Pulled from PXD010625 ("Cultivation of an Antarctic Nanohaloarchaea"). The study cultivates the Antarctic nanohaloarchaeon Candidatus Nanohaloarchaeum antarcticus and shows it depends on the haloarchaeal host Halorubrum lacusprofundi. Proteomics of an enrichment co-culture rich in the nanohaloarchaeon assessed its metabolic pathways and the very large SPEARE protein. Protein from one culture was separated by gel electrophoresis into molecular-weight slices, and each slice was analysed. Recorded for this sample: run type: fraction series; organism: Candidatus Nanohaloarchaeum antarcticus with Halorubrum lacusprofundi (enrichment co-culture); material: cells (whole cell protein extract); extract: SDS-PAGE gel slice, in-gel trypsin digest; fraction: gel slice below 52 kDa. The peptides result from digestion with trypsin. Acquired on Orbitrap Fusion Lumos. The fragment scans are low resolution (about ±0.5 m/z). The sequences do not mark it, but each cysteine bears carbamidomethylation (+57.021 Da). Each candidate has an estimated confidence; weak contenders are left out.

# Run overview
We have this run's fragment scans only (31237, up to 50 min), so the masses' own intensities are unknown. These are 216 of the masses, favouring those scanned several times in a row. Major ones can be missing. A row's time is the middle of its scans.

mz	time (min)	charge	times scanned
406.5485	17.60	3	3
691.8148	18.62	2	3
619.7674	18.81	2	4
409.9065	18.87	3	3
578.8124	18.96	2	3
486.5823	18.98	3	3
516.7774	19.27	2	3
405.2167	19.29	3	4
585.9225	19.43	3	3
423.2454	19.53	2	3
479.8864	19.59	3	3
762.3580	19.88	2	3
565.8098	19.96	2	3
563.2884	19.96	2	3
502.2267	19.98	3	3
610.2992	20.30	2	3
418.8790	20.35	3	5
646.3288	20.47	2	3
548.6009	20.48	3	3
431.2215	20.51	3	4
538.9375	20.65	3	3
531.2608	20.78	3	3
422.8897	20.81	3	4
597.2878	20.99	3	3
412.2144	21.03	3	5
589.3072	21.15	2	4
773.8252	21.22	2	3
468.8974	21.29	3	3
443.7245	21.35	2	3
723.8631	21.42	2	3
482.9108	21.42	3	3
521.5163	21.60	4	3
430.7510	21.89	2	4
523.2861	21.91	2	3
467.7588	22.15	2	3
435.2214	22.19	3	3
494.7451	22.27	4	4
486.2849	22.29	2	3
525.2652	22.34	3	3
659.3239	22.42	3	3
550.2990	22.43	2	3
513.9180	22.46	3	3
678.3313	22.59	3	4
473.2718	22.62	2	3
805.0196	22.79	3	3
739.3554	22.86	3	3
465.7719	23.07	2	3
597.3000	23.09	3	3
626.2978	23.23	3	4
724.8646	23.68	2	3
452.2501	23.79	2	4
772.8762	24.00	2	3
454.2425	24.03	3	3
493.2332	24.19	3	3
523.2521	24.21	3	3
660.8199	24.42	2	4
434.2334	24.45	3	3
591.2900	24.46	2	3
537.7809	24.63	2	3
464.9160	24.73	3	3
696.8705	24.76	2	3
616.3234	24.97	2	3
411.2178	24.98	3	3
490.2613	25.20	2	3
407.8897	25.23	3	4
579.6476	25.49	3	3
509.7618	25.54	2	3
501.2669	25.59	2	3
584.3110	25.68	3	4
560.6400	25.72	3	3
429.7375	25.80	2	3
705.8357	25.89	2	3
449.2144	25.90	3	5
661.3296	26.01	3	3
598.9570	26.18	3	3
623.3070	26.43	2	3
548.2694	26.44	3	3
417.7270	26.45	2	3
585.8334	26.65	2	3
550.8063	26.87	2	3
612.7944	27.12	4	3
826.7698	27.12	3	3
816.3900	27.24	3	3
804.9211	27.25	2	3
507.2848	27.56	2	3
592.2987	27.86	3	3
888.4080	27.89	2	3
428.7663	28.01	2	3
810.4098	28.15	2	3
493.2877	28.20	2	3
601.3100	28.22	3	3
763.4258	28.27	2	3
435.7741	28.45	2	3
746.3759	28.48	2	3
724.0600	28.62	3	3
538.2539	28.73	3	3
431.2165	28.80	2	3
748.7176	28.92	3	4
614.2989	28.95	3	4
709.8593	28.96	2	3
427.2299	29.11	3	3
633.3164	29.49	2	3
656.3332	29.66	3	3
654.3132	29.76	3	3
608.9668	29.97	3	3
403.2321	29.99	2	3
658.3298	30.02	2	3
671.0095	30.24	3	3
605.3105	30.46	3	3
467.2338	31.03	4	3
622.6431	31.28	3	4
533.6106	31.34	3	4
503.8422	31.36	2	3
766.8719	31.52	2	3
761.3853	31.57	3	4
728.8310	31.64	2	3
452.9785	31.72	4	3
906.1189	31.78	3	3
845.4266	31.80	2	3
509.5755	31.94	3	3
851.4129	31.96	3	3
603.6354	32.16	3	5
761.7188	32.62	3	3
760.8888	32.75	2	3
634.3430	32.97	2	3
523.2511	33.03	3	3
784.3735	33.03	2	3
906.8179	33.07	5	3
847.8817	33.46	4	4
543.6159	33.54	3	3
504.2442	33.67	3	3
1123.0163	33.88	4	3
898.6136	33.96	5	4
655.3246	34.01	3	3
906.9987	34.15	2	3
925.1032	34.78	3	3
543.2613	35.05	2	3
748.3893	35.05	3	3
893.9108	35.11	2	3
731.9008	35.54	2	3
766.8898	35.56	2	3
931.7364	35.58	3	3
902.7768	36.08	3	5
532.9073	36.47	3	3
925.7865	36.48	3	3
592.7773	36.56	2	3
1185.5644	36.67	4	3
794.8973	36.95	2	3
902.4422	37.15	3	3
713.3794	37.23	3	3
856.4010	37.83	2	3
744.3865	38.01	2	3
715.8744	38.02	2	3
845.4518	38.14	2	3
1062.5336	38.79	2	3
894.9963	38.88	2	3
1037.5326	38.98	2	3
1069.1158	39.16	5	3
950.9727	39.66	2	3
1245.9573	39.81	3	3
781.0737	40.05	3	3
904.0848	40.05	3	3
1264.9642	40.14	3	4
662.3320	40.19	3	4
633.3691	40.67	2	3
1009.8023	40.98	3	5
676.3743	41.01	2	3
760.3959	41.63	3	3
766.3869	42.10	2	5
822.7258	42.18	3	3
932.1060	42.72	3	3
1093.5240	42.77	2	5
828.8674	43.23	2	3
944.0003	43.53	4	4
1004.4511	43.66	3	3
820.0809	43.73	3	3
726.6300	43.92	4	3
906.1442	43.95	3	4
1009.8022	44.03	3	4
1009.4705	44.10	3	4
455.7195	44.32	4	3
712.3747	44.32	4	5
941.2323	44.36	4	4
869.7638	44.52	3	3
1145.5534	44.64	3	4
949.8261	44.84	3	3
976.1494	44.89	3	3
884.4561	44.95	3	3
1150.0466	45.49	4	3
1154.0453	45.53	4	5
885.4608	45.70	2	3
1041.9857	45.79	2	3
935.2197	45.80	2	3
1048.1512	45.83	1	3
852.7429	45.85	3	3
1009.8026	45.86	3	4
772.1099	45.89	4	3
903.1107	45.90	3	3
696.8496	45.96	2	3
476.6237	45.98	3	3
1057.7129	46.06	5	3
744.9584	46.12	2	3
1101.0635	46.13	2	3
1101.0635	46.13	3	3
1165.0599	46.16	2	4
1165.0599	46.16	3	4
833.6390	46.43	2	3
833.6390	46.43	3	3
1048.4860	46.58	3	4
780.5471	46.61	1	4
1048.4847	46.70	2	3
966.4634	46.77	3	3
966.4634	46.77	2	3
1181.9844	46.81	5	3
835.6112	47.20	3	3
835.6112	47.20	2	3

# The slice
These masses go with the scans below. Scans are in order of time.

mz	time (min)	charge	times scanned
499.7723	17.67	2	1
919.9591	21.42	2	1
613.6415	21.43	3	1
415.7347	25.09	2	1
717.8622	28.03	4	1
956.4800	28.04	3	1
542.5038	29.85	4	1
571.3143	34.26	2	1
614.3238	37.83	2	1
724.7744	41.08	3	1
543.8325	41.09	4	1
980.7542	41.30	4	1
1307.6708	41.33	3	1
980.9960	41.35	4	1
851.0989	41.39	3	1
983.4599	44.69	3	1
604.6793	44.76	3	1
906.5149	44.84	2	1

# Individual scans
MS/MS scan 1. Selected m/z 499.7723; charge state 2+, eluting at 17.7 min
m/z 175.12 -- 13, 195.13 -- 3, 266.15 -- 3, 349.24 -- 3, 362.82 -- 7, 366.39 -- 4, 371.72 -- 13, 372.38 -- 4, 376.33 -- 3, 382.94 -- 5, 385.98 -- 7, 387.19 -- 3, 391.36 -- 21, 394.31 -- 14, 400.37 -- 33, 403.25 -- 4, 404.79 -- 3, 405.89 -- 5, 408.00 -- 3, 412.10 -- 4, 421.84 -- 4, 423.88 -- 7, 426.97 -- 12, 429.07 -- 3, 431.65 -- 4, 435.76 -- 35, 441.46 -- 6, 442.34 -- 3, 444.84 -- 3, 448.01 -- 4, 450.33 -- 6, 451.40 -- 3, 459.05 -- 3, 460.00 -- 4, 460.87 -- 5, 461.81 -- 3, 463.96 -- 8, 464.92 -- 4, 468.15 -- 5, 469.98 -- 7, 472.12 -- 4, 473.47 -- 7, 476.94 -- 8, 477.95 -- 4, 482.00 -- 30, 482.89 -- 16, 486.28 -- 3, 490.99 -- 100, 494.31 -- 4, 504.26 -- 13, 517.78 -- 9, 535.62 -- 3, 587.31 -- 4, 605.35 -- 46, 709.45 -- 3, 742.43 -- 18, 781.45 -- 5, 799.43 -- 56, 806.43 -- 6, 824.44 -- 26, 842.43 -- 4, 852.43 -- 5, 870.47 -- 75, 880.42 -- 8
Peak identities: 175.12: y1 | 403.25: y3 | 504.26: y4 | 605.35: y5 | 742.43: y6 | 371.72: y6++ | 799.43: y7 | 400.37: y7++ | 870.47: y8 | 435.76: y8++ | 394.31: b4 | 709.45: b7 | 824.44: b8 | 486.28: y4-H2O | 587.31: y5-H2O | 781.45: y7-H2O | 391.36: y7-H2O++ | 852.43: y8-H2O | 426.97: y8-H2O++ | 376.33: b4-H2O | 806.43: b8-H2O | 490.99: parent-H2O++
Sequence: KAGHTTIDR 0.99

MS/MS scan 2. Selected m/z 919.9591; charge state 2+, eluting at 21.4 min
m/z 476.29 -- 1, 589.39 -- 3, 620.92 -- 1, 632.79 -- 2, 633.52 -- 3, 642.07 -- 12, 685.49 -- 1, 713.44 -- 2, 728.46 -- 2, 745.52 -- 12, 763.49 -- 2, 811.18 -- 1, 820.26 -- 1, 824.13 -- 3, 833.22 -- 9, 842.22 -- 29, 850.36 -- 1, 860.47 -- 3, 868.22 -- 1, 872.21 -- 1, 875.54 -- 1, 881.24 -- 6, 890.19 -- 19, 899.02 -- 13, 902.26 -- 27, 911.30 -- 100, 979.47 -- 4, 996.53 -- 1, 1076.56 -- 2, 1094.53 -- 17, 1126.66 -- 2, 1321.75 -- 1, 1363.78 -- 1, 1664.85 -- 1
Peak identities: 476.29: y4 | 745.52: y6 | 860.47: y7 | 1126.66: y9 | 642.07: y10++ | 713.44: b7 | 979.47: b9 | 1094.53: b10 | 1363.78: b12 | 1664.85: b15 | 833.22: b15++ | 728.46: y6-NH3 | 632.79: y10-H2O++ | 1076.56: b10-H2O | 824.13: b15-H2O++ | 911.30: parent-H2O++
Sequence: SAPSVDRHEDLRETAR 0.99

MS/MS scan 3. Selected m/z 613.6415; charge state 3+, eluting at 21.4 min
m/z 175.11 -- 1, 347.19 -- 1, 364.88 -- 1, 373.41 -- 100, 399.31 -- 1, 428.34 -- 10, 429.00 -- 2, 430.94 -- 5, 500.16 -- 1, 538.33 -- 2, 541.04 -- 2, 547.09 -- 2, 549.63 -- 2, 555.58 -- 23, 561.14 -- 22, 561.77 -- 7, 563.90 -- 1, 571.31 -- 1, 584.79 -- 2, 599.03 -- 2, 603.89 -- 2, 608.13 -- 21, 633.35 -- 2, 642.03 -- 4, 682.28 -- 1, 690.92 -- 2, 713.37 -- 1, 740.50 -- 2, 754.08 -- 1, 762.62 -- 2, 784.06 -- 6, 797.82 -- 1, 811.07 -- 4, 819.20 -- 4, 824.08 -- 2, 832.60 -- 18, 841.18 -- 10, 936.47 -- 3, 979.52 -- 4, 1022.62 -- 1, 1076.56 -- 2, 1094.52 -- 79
The same neutral mass as scan 2, in a different charge state and at about the same time. Shared peaks include scan 2's b9, b10 and y10++.
Peak identities: 373.41: y6++ | 430.94: y7++ | 642.03: y10++ | 428.34: y10+++ | 841.18: y14++ | 561.14: y14+++ | 584.79: y15+++ | 979.52: b9 | 1094.52: b10 | 1076.56: b10-H2O
Sequence: SAPSVDRHEDLRETAR 0.99

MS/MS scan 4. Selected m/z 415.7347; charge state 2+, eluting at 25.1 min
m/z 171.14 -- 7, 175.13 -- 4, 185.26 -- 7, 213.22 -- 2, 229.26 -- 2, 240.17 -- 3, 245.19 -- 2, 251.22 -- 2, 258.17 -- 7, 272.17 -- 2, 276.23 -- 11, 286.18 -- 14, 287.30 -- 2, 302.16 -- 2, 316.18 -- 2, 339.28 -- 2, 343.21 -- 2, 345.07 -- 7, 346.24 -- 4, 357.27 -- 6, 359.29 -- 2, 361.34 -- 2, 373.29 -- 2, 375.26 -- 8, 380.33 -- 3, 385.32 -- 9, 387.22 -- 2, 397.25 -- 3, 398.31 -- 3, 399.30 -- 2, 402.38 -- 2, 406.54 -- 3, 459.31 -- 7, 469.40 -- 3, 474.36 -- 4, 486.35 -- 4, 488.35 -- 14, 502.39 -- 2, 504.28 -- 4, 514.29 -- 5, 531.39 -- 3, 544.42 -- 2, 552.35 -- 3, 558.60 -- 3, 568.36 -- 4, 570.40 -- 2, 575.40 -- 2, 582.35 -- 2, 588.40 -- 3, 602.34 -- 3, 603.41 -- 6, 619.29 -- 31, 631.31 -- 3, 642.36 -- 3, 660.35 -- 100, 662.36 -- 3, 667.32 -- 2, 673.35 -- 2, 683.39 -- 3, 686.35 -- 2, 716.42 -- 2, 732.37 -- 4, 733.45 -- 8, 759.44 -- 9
Peak identities: 276.23: y2 | 375.26: y3 | 488.35: y4 | 603.41: y5 | 660.35: y6 | 759.44: y7 | 171.14: b2 | 343.21: b4 | 258.17: y2-H2O | 357.27: y3-H2O | 642.36: y6-H2O
Sequence: AVGDLVEK 0.95

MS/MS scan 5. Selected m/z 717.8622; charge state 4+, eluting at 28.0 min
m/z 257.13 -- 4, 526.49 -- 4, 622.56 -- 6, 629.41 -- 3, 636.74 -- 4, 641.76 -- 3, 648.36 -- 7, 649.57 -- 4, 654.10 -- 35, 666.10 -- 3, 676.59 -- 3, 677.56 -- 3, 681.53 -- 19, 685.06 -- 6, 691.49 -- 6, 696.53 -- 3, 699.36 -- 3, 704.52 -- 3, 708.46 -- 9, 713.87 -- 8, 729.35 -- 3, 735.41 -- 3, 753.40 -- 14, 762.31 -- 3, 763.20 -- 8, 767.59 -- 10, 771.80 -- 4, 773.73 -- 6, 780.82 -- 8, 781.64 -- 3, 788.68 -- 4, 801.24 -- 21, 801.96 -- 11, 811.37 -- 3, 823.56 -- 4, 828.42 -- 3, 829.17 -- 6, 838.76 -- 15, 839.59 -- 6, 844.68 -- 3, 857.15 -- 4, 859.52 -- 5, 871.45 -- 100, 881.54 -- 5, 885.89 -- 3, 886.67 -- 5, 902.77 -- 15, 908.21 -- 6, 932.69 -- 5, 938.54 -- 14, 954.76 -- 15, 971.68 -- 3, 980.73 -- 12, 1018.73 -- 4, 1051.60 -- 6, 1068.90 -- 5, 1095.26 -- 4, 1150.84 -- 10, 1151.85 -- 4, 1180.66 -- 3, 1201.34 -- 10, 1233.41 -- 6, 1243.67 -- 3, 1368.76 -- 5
Peak identities: 696.53: y6 | 753.40: y7 | 881.54: y8 | 938.54: y9 | 1051.60: y10 | 1180.66: y11 | 1368.76: y13 | 685.06: y13++ | 763.20: y15++ | 828.42: y16++ | 885.89: y17++ | 954.76: y18++ | 1018.73: y19++ | 1150.84: y21++ | 767.59: y21+++ | 1201.34: y22++ | 801.24: y22+++ | 838.76: y23+++ | 871.45: y24+++ | 257.13: b3 | 844.68: b16++ | 735.41: y7-H2O
Sequence: AGQPLTYTKHDMGVSTEIGKGSGELYK as its M+1 isotope 0.99

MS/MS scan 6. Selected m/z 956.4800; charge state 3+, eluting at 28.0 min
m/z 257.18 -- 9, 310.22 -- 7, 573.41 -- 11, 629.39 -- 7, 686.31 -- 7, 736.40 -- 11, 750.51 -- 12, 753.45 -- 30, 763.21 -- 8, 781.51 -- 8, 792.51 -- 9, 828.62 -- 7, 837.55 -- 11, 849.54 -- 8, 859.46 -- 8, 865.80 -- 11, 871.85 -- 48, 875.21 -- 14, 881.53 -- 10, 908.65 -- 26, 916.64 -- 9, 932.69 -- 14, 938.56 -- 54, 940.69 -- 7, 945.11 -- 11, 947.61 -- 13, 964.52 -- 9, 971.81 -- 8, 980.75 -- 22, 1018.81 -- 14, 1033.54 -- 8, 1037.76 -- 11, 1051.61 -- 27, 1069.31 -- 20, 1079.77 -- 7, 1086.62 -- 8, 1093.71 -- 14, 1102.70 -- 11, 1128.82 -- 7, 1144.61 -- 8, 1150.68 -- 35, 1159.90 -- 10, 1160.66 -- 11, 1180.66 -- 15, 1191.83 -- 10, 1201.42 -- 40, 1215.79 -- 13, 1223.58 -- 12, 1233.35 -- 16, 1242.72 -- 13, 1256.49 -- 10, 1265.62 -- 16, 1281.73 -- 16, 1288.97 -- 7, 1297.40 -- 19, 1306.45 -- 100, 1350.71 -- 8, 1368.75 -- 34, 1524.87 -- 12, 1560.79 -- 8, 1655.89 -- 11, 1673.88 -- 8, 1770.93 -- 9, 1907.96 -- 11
Peak identities: 310.22: y2 | 753.45: y7 | 881.53: y8 | 938.56: y9 | 1051.61: y10 | 1180.66: y11 | 1281.73: y12 | 1368.75: y13 | 1524.87: y15 | 763.21: y15++ | 1655.89: y16 | 828.62: y16++ | 1770.93: y17 | 1907.96: y18 | 1018.81: y19++ | 1069.31: y20++ | 1150.68: y21++ | 1201.42: y22++ | 1306.45: y24++ | 257.18: b3 | 750.51: b14++ | 1086.62: b21++ | 1223.58: b24++ | 736.40: y7-NH3 | 1033.54: y10-H2O | 1350.71: y13-H2O | 1297.40: y24-H2O++
Sequence: AGQPLTYTKHDMGVSTEIGKGSGELYK 0.99

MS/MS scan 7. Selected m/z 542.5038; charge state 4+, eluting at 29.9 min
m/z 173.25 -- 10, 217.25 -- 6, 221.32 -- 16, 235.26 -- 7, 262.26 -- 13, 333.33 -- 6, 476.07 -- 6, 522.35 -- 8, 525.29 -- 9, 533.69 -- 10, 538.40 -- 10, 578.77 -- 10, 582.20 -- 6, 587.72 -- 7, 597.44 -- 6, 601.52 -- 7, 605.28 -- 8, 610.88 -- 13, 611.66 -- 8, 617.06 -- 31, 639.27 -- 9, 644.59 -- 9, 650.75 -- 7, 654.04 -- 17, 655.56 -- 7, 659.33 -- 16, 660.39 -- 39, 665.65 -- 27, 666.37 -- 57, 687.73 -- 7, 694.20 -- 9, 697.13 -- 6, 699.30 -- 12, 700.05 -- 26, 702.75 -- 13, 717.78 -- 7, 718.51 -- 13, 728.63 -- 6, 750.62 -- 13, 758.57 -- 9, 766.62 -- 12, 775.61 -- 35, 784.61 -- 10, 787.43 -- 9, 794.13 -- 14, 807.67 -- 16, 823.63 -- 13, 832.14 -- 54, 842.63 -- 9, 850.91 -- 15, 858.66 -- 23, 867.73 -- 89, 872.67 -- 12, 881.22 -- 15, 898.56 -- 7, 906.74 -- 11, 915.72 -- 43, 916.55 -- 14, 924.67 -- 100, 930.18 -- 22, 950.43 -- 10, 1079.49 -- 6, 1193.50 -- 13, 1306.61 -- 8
Peak identities: nothing assigned
Sequence: no peptide assigned

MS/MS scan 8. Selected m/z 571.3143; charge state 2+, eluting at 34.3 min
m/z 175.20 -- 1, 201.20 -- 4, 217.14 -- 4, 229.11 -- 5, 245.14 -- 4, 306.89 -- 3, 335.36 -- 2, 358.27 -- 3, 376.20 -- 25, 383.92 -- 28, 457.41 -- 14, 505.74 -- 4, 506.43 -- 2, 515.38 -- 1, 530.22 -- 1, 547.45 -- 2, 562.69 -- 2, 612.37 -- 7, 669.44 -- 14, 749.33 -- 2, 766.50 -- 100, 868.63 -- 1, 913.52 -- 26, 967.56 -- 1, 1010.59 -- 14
Peak identities: 175.20: y1 | 515.38: y5 | 612.37: y6 | 306.89: y6++ | 669.44: y7 | 766.50: y8 | 383.92: y8++ | 913.52: y9 | 457.41: y9++ | 1010.59: y10 | 505.74: y10++ | 229.11: b2 | 376.20: b3 | 530.22: b5 | 967.56: b10 | 749.33: y8-NH3 | 358.27: b3-H2O | 201.20: a2
Sequence: MPFPGPGLAVR 0.99

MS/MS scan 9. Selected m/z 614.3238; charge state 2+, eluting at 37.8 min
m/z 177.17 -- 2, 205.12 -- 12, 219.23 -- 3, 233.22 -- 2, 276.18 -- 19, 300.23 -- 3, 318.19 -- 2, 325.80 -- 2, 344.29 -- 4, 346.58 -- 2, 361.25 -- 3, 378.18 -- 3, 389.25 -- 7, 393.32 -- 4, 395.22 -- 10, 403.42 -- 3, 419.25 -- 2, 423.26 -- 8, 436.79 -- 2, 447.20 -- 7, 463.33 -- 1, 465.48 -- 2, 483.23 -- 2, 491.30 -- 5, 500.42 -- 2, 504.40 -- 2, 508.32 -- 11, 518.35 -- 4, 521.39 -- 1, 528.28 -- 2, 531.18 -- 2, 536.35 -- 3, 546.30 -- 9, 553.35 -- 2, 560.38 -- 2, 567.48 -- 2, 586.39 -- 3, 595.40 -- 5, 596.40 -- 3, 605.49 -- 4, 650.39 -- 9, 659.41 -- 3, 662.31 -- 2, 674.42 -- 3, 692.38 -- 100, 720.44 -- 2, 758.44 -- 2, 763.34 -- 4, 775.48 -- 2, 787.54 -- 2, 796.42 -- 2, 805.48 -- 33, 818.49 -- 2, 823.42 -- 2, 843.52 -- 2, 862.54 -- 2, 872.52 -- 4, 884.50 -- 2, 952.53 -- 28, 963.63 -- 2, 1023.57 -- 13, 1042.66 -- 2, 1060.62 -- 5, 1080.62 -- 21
Peak identities: 393.32: y3 | 508.32: y4 | 595.40: y5 | 692.38: y6 | 805.48: y7 | 403.42: y7++ | 952.53: y8 | 1023.57: y9 | 1080.62: y10 | 205.12: b2 | 276.18: b3 | 423.26: b4 | 536.35: b5 | 720.44: b7 | 491.30: y4-NH3 | 674.42: y6-H2O | 787.54: y7-H2O | 518.35: b5-H2O | 395.22: a4
Sequence: FGAFLPSDFVK 0.99

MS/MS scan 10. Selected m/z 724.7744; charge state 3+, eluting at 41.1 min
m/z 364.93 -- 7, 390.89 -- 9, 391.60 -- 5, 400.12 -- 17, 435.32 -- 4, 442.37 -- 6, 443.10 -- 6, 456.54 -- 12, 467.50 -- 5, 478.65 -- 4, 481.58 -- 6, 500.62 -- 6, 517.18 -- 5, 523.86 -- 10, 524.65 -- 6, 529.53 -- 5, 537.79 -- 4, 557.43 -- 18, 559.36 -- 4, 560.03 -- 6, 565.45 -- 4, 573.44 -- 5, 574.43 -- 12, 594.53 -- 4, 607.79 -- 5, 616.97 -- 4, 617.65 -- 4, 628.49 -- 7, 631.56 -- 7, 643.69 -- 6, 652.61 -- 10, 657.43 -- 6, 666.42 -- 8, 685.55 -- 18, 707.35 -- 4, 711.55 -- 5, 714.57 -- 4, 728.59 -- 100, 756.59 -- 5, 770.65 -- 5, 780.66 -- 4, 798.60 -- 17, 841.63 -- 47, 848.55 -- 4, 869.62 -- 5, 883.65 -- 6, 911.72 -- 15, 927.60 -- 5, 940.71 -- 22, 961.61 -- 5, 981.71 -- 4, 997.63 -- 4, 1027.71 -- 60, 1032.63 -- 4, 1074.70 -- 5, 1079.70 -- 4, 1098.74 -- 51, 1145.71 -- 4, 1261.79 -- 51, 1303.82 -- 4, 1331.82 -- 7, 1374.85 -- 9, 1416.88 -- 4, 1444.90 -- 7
Peak identities: 728.59: y6 | 364.93: y6++ | 841.63: y7 | 940.71: y8 | 1027.71: y9 | 1098.74: y10 | 1261.79: y11 | 1374.85: y12 | 557.43: b5 | 685.55: b6 | 798.60: b7 | 400.12: b7++ | 911.72: b8 | 456.54: b8++ | 1074.70: b9 | 1145.71: b10 | 573.44: b10++ | 616.97: b11++ | 1331.82: b12 | 666.42: b12++ | 1444.90: b13 | 711.55: y6-NH3 | 780.66: b7-H2O | 390.89: b7-H2O++ | 883.65: a8
Sequence: GRFPVKLIYASVLPMILVR 0.99

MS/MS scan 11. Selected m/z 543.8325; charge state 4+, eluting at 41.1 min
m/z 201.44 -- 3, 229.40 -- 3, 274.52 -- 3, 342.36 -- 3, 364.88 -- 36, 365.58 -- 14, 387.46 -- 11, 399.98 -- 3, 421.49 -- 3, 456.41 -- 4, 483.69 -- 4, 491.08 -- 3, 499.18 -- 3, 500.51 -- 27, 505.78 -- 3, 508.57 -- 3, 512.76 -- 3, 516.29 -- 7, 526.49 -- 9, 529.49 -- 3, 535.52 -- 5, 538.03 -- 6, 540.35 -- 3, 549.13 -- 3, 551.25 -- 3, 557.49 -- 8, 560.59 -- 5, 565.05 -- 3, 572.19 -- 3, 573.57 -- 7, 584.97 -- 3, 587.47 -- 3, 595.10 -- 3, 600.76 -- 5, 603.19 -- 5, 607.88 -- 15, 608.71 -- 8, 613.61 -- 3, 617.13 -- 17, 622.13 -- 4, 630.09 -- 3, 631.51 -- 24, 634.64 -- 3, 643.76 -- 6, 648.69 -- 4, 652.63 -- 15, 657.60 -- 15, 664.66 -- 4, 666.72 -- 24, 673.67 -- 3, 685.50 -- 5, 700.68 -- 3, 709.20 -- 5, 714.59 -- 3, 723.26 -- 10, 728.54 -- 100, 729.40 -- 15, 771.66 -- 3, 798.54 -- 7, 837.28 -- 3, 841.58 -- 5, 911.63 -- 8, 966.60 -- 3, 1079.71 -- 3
The same neutral mass as scan 10, at another charge and at about the same time. The peaks in common include scan 10's b8, b8++, b10++, b11++, b12++, y6, y6++ and y7.
Peak identities: 387.46: y3 | 500.51: y4 | 631.51: y5 | 728.54: y6 | 364.88: y6++ | 841.58: y7 | 557.49: b5 | 685.50: b6 | 798.54: b7 | 911.63: b8 | 456.41: b8++ | 538.03: b9++ | 573.57: b10++ | 617.13: b11++ | 666.72: b12++ | 723.26: b13++ | 771.66: b14++ | 540.35: b5-NH3 | 607.88: b11-H2O++ | 657.60: b12-H2O++ or a6 | 729.40: y6 isotope
Sequence: GRFPVKLIYASVLPMILVR 0.99

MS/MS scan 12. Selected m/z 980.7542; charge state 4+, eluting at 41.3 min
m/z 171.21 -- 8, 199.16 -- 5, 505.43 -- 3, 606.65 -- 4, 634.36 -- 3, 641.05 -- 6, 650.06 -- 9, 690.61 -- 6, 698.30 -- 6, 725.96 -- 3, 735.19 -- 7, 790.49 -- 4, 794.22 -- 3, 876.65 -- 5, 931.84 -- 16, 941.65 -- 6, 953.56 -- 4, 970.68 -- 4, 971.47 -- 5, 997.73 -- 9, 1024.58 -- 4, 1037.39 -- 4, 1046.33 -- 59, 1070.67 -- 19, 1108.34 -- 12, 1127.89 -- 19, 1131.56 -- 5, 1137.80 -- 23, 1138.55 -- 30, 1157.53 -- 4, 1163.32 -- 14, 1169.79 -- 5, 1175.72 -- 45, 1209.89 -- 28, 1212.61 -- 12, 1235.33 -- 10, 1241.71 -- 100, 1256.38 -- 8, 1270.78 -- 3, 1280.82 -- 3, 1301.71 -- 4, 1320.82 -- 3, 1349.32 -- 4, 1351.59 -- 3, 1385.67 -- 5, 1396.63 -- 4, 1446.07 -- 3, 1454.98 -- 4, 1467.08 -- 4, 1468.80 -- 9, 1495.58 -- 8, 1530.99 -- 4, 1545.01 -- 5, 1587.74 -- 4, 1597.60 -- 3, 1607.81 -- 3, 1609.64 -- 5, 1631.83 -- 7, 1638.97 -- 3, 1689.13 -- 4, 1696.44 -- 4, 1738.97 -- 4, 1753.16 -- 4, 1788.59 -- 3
Peak identities: 505.43: y5 | 634.36: y6 | 790.49: y8 | 953.56: y9 | 1024.58: y10 | 876.65: y16++ | 997.73: y18++ | 1046.33: y19++ | 1127.89: y20++ | 1163.32: y21++ | 1212.61: y22++ | 1256.38: y23++ | 970.68: y26+++ | 1070.67: y29+++ | 1137.80: y31+++ | 1175.72: y32+++ | 1241.71: y34+++ | 199.16: b2 | 1280.82: b12 | 641.05: b12++ | 171.21: a2 | 1468.80: a14 | 1235.33: b34+++ or y34-H2O+++
Sequence: VVPTLSDALDRLESVAYPLENERAQEAYGVESSIAK 0.99

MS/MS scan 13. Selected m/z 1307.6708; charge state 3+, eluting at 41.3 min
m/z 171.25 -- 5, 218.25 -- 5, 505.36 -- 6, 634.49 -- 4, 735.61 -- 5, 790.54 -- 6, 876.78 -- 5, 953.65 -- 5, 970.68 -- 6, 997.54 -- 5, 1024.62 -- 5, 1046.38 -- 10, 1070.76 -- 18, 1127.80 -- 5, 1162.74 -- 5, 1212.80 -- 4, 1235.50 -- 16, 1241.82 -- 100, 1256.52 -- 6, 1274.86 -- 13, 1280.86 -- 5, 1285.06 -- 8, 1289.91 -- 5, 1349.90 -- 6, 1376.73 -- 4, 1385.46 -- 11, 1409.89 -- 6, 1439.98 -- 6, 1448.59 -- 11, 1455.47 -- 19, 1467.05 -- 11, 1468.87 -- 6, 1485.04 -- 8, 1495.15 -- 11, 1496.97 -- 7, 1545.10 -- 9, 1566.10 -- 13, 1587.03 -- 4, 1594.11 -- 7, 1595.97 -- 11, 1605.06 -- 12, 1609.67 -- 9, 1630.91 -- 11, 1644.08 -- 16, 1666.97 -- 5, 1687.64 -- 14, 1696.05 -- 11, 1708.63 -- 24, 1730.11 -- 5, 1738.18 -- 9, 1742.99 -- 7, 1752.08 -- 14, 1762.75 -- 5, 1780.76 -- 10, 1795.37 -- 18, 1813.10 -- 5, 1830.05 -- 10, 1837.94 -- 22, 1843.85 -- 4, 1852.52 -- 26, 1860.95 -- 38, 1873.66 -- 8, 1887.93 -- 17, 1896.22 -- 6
Peak identities: 218.25: y2 | 505.36: y5 | 634.49: y6 | 790.54: y8 | 953.65: y9 | 1024.62: y10 | 876.78: y16++ | 997.54: y18++ | 1046.38: y19++ | 1127.80: y20++ | 1212.80: y22++ | 1256.52: y23++ | 1455.47: y26++ | 970.68: y26+++ | 1605.06: y29++ | 1762.75: y32++ | 1860.95: y34++ | 1280.86: b12 | 1409.89: b13 | 1496.97: b14 | 1595.97: b15 | 1666.97: b16 | 1830.05: b17 | 1285.06: b23++ | 1448.59: b26++ | 1566.10: b28++ | 1644.08: b30++ | 1708.63: b31++ | 1795.37: b33++ | 1887.93: b35++ | 1439.98: b26-H2O++ | 1742.99: b32-H2O++ | 171.25: a2 | 1468.87: a14 | 1752.08: y16 or b32++
Sequence: VVPTLSDALDRLESVAYPLENERAQEAYGVESSIAK as its M+1 isotope 0.98

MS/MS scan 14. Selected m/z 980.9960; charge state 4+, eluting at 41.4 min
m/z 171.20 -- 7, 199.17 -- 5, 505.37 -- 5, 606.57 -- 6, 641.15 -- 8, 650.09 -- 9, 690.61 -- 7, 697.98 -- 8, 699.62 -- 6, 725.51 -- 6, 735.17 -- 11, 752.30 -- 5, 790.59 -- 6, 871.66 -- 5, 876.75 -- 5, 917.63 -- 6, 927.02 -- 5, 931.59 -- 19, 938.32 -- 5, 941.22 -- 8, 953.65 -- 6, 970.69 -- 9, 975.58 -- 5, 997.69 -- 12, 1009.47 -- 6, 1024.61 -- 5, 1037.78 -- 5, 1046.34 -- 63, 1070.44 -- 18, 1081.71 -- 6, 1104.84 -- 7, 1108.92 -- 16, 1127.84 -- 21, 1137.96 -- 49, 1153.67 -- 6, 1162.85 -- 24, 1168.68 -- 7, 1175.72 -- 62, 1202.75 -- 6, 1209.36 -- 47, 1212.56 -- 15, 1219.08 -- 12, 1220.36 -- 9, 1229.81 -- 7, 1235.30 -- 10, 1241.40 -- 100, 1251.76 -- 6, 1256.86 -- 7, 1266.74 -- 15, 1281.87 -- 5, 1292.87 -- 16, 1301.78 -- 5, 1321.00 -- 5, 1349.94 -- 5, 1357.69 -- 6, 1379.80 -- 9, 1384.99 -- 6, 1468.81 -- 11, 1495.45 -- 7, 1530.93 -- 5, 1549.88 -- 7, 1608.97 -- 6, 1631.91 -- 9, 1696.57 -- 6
Against scan 12, the neutral mass is about 0.97 Da heavier. The peaks in common include that scan's y9, y10, y18++, y19++, y20++, y22++, y31+++ and y32+++.
Peak identities: 505.37: y5 | 790.59: y8 | 953.65: y9 | 1024.61: y10 | 1153.67: y11 | 941.22: y17++ | 997.69: y18++ | 1046.34: y19++ | 1127.84: y20++ | 752.30: y20+++ | 1212.56: y22++ | 1108.92: y30+++ | 1137.96: y31+++ | 1175.72: y32+++ | 1209.36: y33+++ | 199.17: b2 | 1168.68: b11 | 1384.99: b25++ | 1235.30: b34+++ | 171.20: a2 | 1162.85: y21++ or b32-H2O+++
Sequence: VVPTLSDALDR(cit)LESVAYPLENERAQEAYGVESSIAK 0.80; else other 0.20

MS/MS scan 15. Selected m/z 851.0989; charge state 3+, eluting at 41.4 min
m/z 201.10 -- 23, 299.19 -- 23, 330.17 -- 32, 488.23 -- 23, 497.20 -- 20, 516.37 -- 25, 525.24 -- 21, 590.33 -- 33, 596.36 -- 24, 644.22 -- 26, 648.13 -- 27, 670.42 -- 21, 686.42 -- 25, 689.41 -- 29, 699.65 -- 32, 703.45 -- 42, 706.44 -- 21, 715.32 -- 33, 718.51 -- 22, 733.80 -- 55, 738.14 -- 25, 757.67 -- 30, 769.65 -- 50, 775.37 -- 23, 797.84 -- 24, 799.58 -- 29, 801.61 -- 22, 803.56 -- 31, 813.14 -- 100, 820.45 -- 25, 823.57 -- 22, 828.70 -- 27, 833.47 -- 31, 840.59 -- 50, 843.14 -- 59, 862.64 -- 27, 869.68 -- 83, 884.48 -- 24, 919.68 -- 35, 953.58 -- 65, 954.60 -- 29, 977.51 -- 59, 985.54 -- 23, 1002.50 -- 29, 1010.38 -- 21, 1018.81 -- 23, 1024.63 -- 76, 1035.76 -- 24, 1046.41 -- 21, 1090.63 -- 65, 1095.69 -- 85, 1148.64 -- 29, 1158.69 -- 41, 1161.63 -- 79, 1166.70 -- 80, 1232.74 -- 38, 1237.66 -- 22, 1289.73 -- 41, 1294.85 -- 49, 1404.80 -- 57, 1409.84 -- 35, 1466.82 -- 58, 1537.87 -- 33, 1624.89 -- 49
Peak identities: 590.33: y5 | 703.45: y6 | 840.59: y7 | 953.58: y8 | 1024.63: y9 | 1095.69: y10 | 1166.70: y11 | 1237.66: y12 | 1294.85: y13 | 648.13: y13++ | 1409.84: y14 | 1466.82: y15 | 733.80: y15++ | 1537.87: y16 | 769.65: y16++ | 1624.89: y17 | 813.14: y17++ | 869.68: y18++ | 1018.81: y21++ | 201.10: b2 | 330.17: b3 | 516.37: b4 | 644.22: b5 | 715.32: b6 | 686.42: y6-NH3 | 823.57: y7-NH3 | 1148.64: y11-H2O | 488.23: a4
Sequence: AEEWQAVISAGDGAAAALHILSNEK 0.99

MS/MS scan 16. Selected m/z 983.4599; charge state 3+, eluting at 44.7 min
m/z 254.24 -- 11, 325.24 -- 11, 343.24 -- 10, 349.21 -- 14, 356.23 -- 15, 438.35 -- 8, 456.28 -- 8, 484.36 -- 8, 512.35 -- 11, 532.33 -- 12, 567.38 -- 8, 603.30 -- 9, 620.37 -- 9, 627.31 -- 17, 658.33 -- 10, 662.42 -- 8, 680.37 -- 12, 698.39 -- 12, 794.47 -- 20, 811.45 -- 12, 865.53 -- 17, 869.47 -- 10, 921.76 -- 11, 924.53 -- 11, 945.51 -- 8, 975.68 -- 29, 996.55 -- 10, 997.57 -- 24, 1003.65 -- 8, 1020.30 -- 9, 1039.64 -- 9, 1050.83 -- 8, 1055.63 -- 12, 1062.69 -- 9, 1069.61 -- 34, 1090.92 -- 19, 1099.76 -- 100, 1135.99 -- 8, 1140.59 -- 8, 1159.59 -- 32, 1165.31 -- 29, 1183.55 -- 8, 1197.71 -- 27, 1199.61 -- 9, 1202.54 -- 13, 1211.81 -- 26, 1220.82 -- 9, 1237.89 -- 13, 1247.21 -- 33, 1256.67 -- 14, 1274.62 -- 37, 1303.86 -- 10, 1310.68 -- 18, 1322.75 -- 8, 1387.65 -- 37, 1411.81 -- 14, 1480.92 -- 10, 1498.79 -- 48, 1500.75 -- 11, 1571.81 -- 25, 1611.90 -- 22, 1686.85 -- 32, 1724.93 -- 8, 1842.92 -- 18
Peak identities: 794.47: y7 | 865.53: y8 | 996.55: y9 | 1159.59: y10 | 1274.62: y11 | 1387.65: y12 | 1500.75: y13 | 1571.81: y14 | 1686.85: y15 | 1842.92: y17 | 658.33: y18+++ | 1050.83: y19++ | 1099.76: y20++ | 1165.31: y21++ | 620.37: b6 | 1256.67: y11-H2O | 254.24: b3-H2O | 532.33: b5-NH3 | 603.30: b6-NH3 | 680.37: b13-H2O++
Sequence: ASIYNAMPEEGVDALIDYMAGFEKEKG 0.99

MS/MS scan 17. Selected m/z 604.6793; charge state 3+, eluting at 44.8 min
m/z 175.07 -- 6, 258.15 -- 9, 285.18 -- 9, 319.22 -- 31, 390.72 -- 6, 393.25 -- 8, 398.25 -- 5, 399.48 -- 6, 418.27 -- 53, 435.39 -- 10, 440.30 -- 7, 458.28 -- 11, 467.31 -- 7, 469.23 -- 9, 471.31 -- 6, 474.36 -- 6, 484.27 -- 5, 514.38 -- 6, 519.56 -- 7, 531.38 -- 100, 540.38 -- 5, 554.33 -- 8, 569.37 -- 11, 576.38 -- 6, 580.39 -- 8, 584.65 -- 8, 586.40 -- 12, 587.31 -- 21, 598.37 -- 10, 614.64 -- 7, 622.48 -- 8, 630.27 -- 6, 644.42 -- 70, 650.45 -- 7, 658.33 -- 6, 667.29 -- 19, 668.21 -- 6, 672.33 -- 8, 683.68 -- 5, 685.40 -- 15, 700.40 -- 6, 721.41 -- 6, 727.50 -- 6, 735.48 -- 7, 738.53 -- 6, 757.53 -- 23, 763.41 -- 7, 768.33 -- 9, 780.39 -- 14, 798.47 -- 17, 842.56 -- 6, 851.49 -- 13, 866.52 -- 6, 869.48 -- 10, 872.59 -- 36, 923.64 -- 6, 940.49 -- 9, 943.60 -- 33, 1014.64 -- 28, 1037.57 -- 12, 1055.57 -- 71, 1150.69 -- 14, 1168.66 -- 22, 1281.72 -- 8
Peak identities: 175.07: y1 | 319.22: y3 | 418.27: y4 | 531.38: y5 | 644.42: y6 | 757.53: y7 | 872.59: y8 | 943.60: y9 | 1014.64: y10 | 672.33: y13++ | 285.18: b3 | 398.25: b4 | 469.23: b5 | 598.37: b6 | 685.40: b7 | 798.47: b8 | 869.48: b9 | 435.39: b9++ | 940.49: b10 | 1055.57: b11 | 1168.66: b12 | 1281.72: b13 | 514.38: y5-NH3 | 580.39: b6-H2O | 667.29: b7-H2O | 780.39: b8-H2O | 851.49: b9-H2O | 1037.57: b11-H2O | 1150.69: b12-H2O | 738.53: b15-H2O++ | 668.21: b7-H2O isotope
Sequence: INGIAESIAADLILVGSR 0.99

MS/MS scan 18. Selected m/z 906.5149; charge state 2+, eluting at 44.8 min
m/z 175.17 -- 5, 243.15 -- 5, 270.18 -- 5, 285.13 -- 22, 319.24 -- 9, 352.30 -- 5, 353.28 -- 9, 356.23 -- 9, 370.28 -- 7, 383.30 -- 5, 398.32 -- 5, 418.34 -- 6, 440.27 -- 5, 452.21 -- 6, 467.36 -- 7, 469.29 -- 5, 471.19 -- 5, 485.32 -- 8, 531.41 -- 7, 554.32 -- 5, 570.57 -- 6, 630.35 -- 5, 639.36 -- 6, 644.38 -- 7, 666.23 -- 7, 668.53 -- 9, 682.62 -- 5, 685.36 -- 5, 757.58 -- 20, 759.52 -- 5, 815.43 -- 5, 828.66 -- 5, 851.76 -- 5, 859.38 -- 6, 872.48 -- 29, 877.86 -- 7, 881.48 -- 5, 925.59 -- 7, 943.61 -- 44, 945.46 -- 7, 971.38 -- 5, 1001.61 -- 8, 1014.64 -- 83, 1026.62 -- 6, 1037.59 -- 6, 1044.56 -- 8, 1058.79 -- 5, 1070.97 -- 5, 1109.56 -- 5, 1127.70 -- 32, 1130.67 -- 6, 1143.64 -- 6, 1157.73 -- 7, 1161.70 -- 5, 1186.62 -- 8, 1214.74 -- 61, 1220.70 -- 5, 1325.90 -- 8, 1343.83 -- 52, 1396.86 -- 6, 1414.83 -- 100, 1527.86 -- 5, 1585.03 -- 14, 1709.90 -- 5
The same neutral mass as scan 17, at another charge and at about the same time. Recurring here: that scan's y3, y4, y5, y6, y7, y8, y9 and y10.
Peak identities: 175.17: y1 | 319.24: y3 | 418.34: y4 | 531.41: y5 | 644.38: y6 | 757.58: y7 | 872.48: y8 | 943.61: y9 | 1014.64: y10 | 1127.70: y11 | 1214.74: y12 | 1343.83: y13 | 1414.83: y14 | 1527.86: y15 | 1585.03: y16 | 285.13: b3 | 398.32: b4 | 469.29: b5 | 685.36: b7 | 925.59: y9-H2O | 1325.90: y13-H2O | 1396.86: y14-H2O | 452.21: b5-NH3 | 668.53: b7-NH3 | 1037.59: b11-H2O | 370.28: a4
Sequence: INGIAESIAADLILVGSR 0.99

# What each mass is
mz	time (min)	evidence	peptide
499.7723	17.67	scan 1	KAGHTTIDR
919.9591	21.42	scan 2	SAPSVDRHEDLRETAR
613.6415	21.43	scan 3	SAPSVDRHEDLRETAR
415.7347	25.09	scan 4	AVGDLVEK
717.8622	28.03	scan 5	AGQPLTYTKHDMGVSTEIGKGSGELYK as its M+1 isotope
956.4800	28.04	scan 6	AGQPLTYTKHDMGVSTEIGKGSGELYK
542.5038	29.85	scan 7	no label
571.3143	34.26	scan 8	MPFPGPGLAVR
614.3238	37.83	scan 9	FGAFLPSDFVK
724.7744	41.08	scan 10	GRFPVKLIYASVLPMILVR
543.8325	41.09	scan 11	GRFPVKLIYASVLPMILVR
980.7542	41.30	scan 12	VVPTLSDALDRLESVAYPLENERAQEAYGVESSIAK
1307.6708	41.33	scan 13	VVPTLSDALDRLESVAYPLENERAQEAYGVESSIAK as its M+1 isotope
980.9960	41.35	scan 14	VVPTLSDALDR(cit)LESVAYPLENERAQEAYGVESSIAK (uncertain)
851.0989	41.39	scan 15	AEEWQAVISAGDGAAAALHILSNEK
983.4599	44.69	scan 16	ASIYNAMPEEGVDALIDYMAGFEKEKG
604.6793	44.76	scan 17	INGIAESIAADLILVGSR
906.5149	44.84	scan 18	INGIAESIAADLILVGSR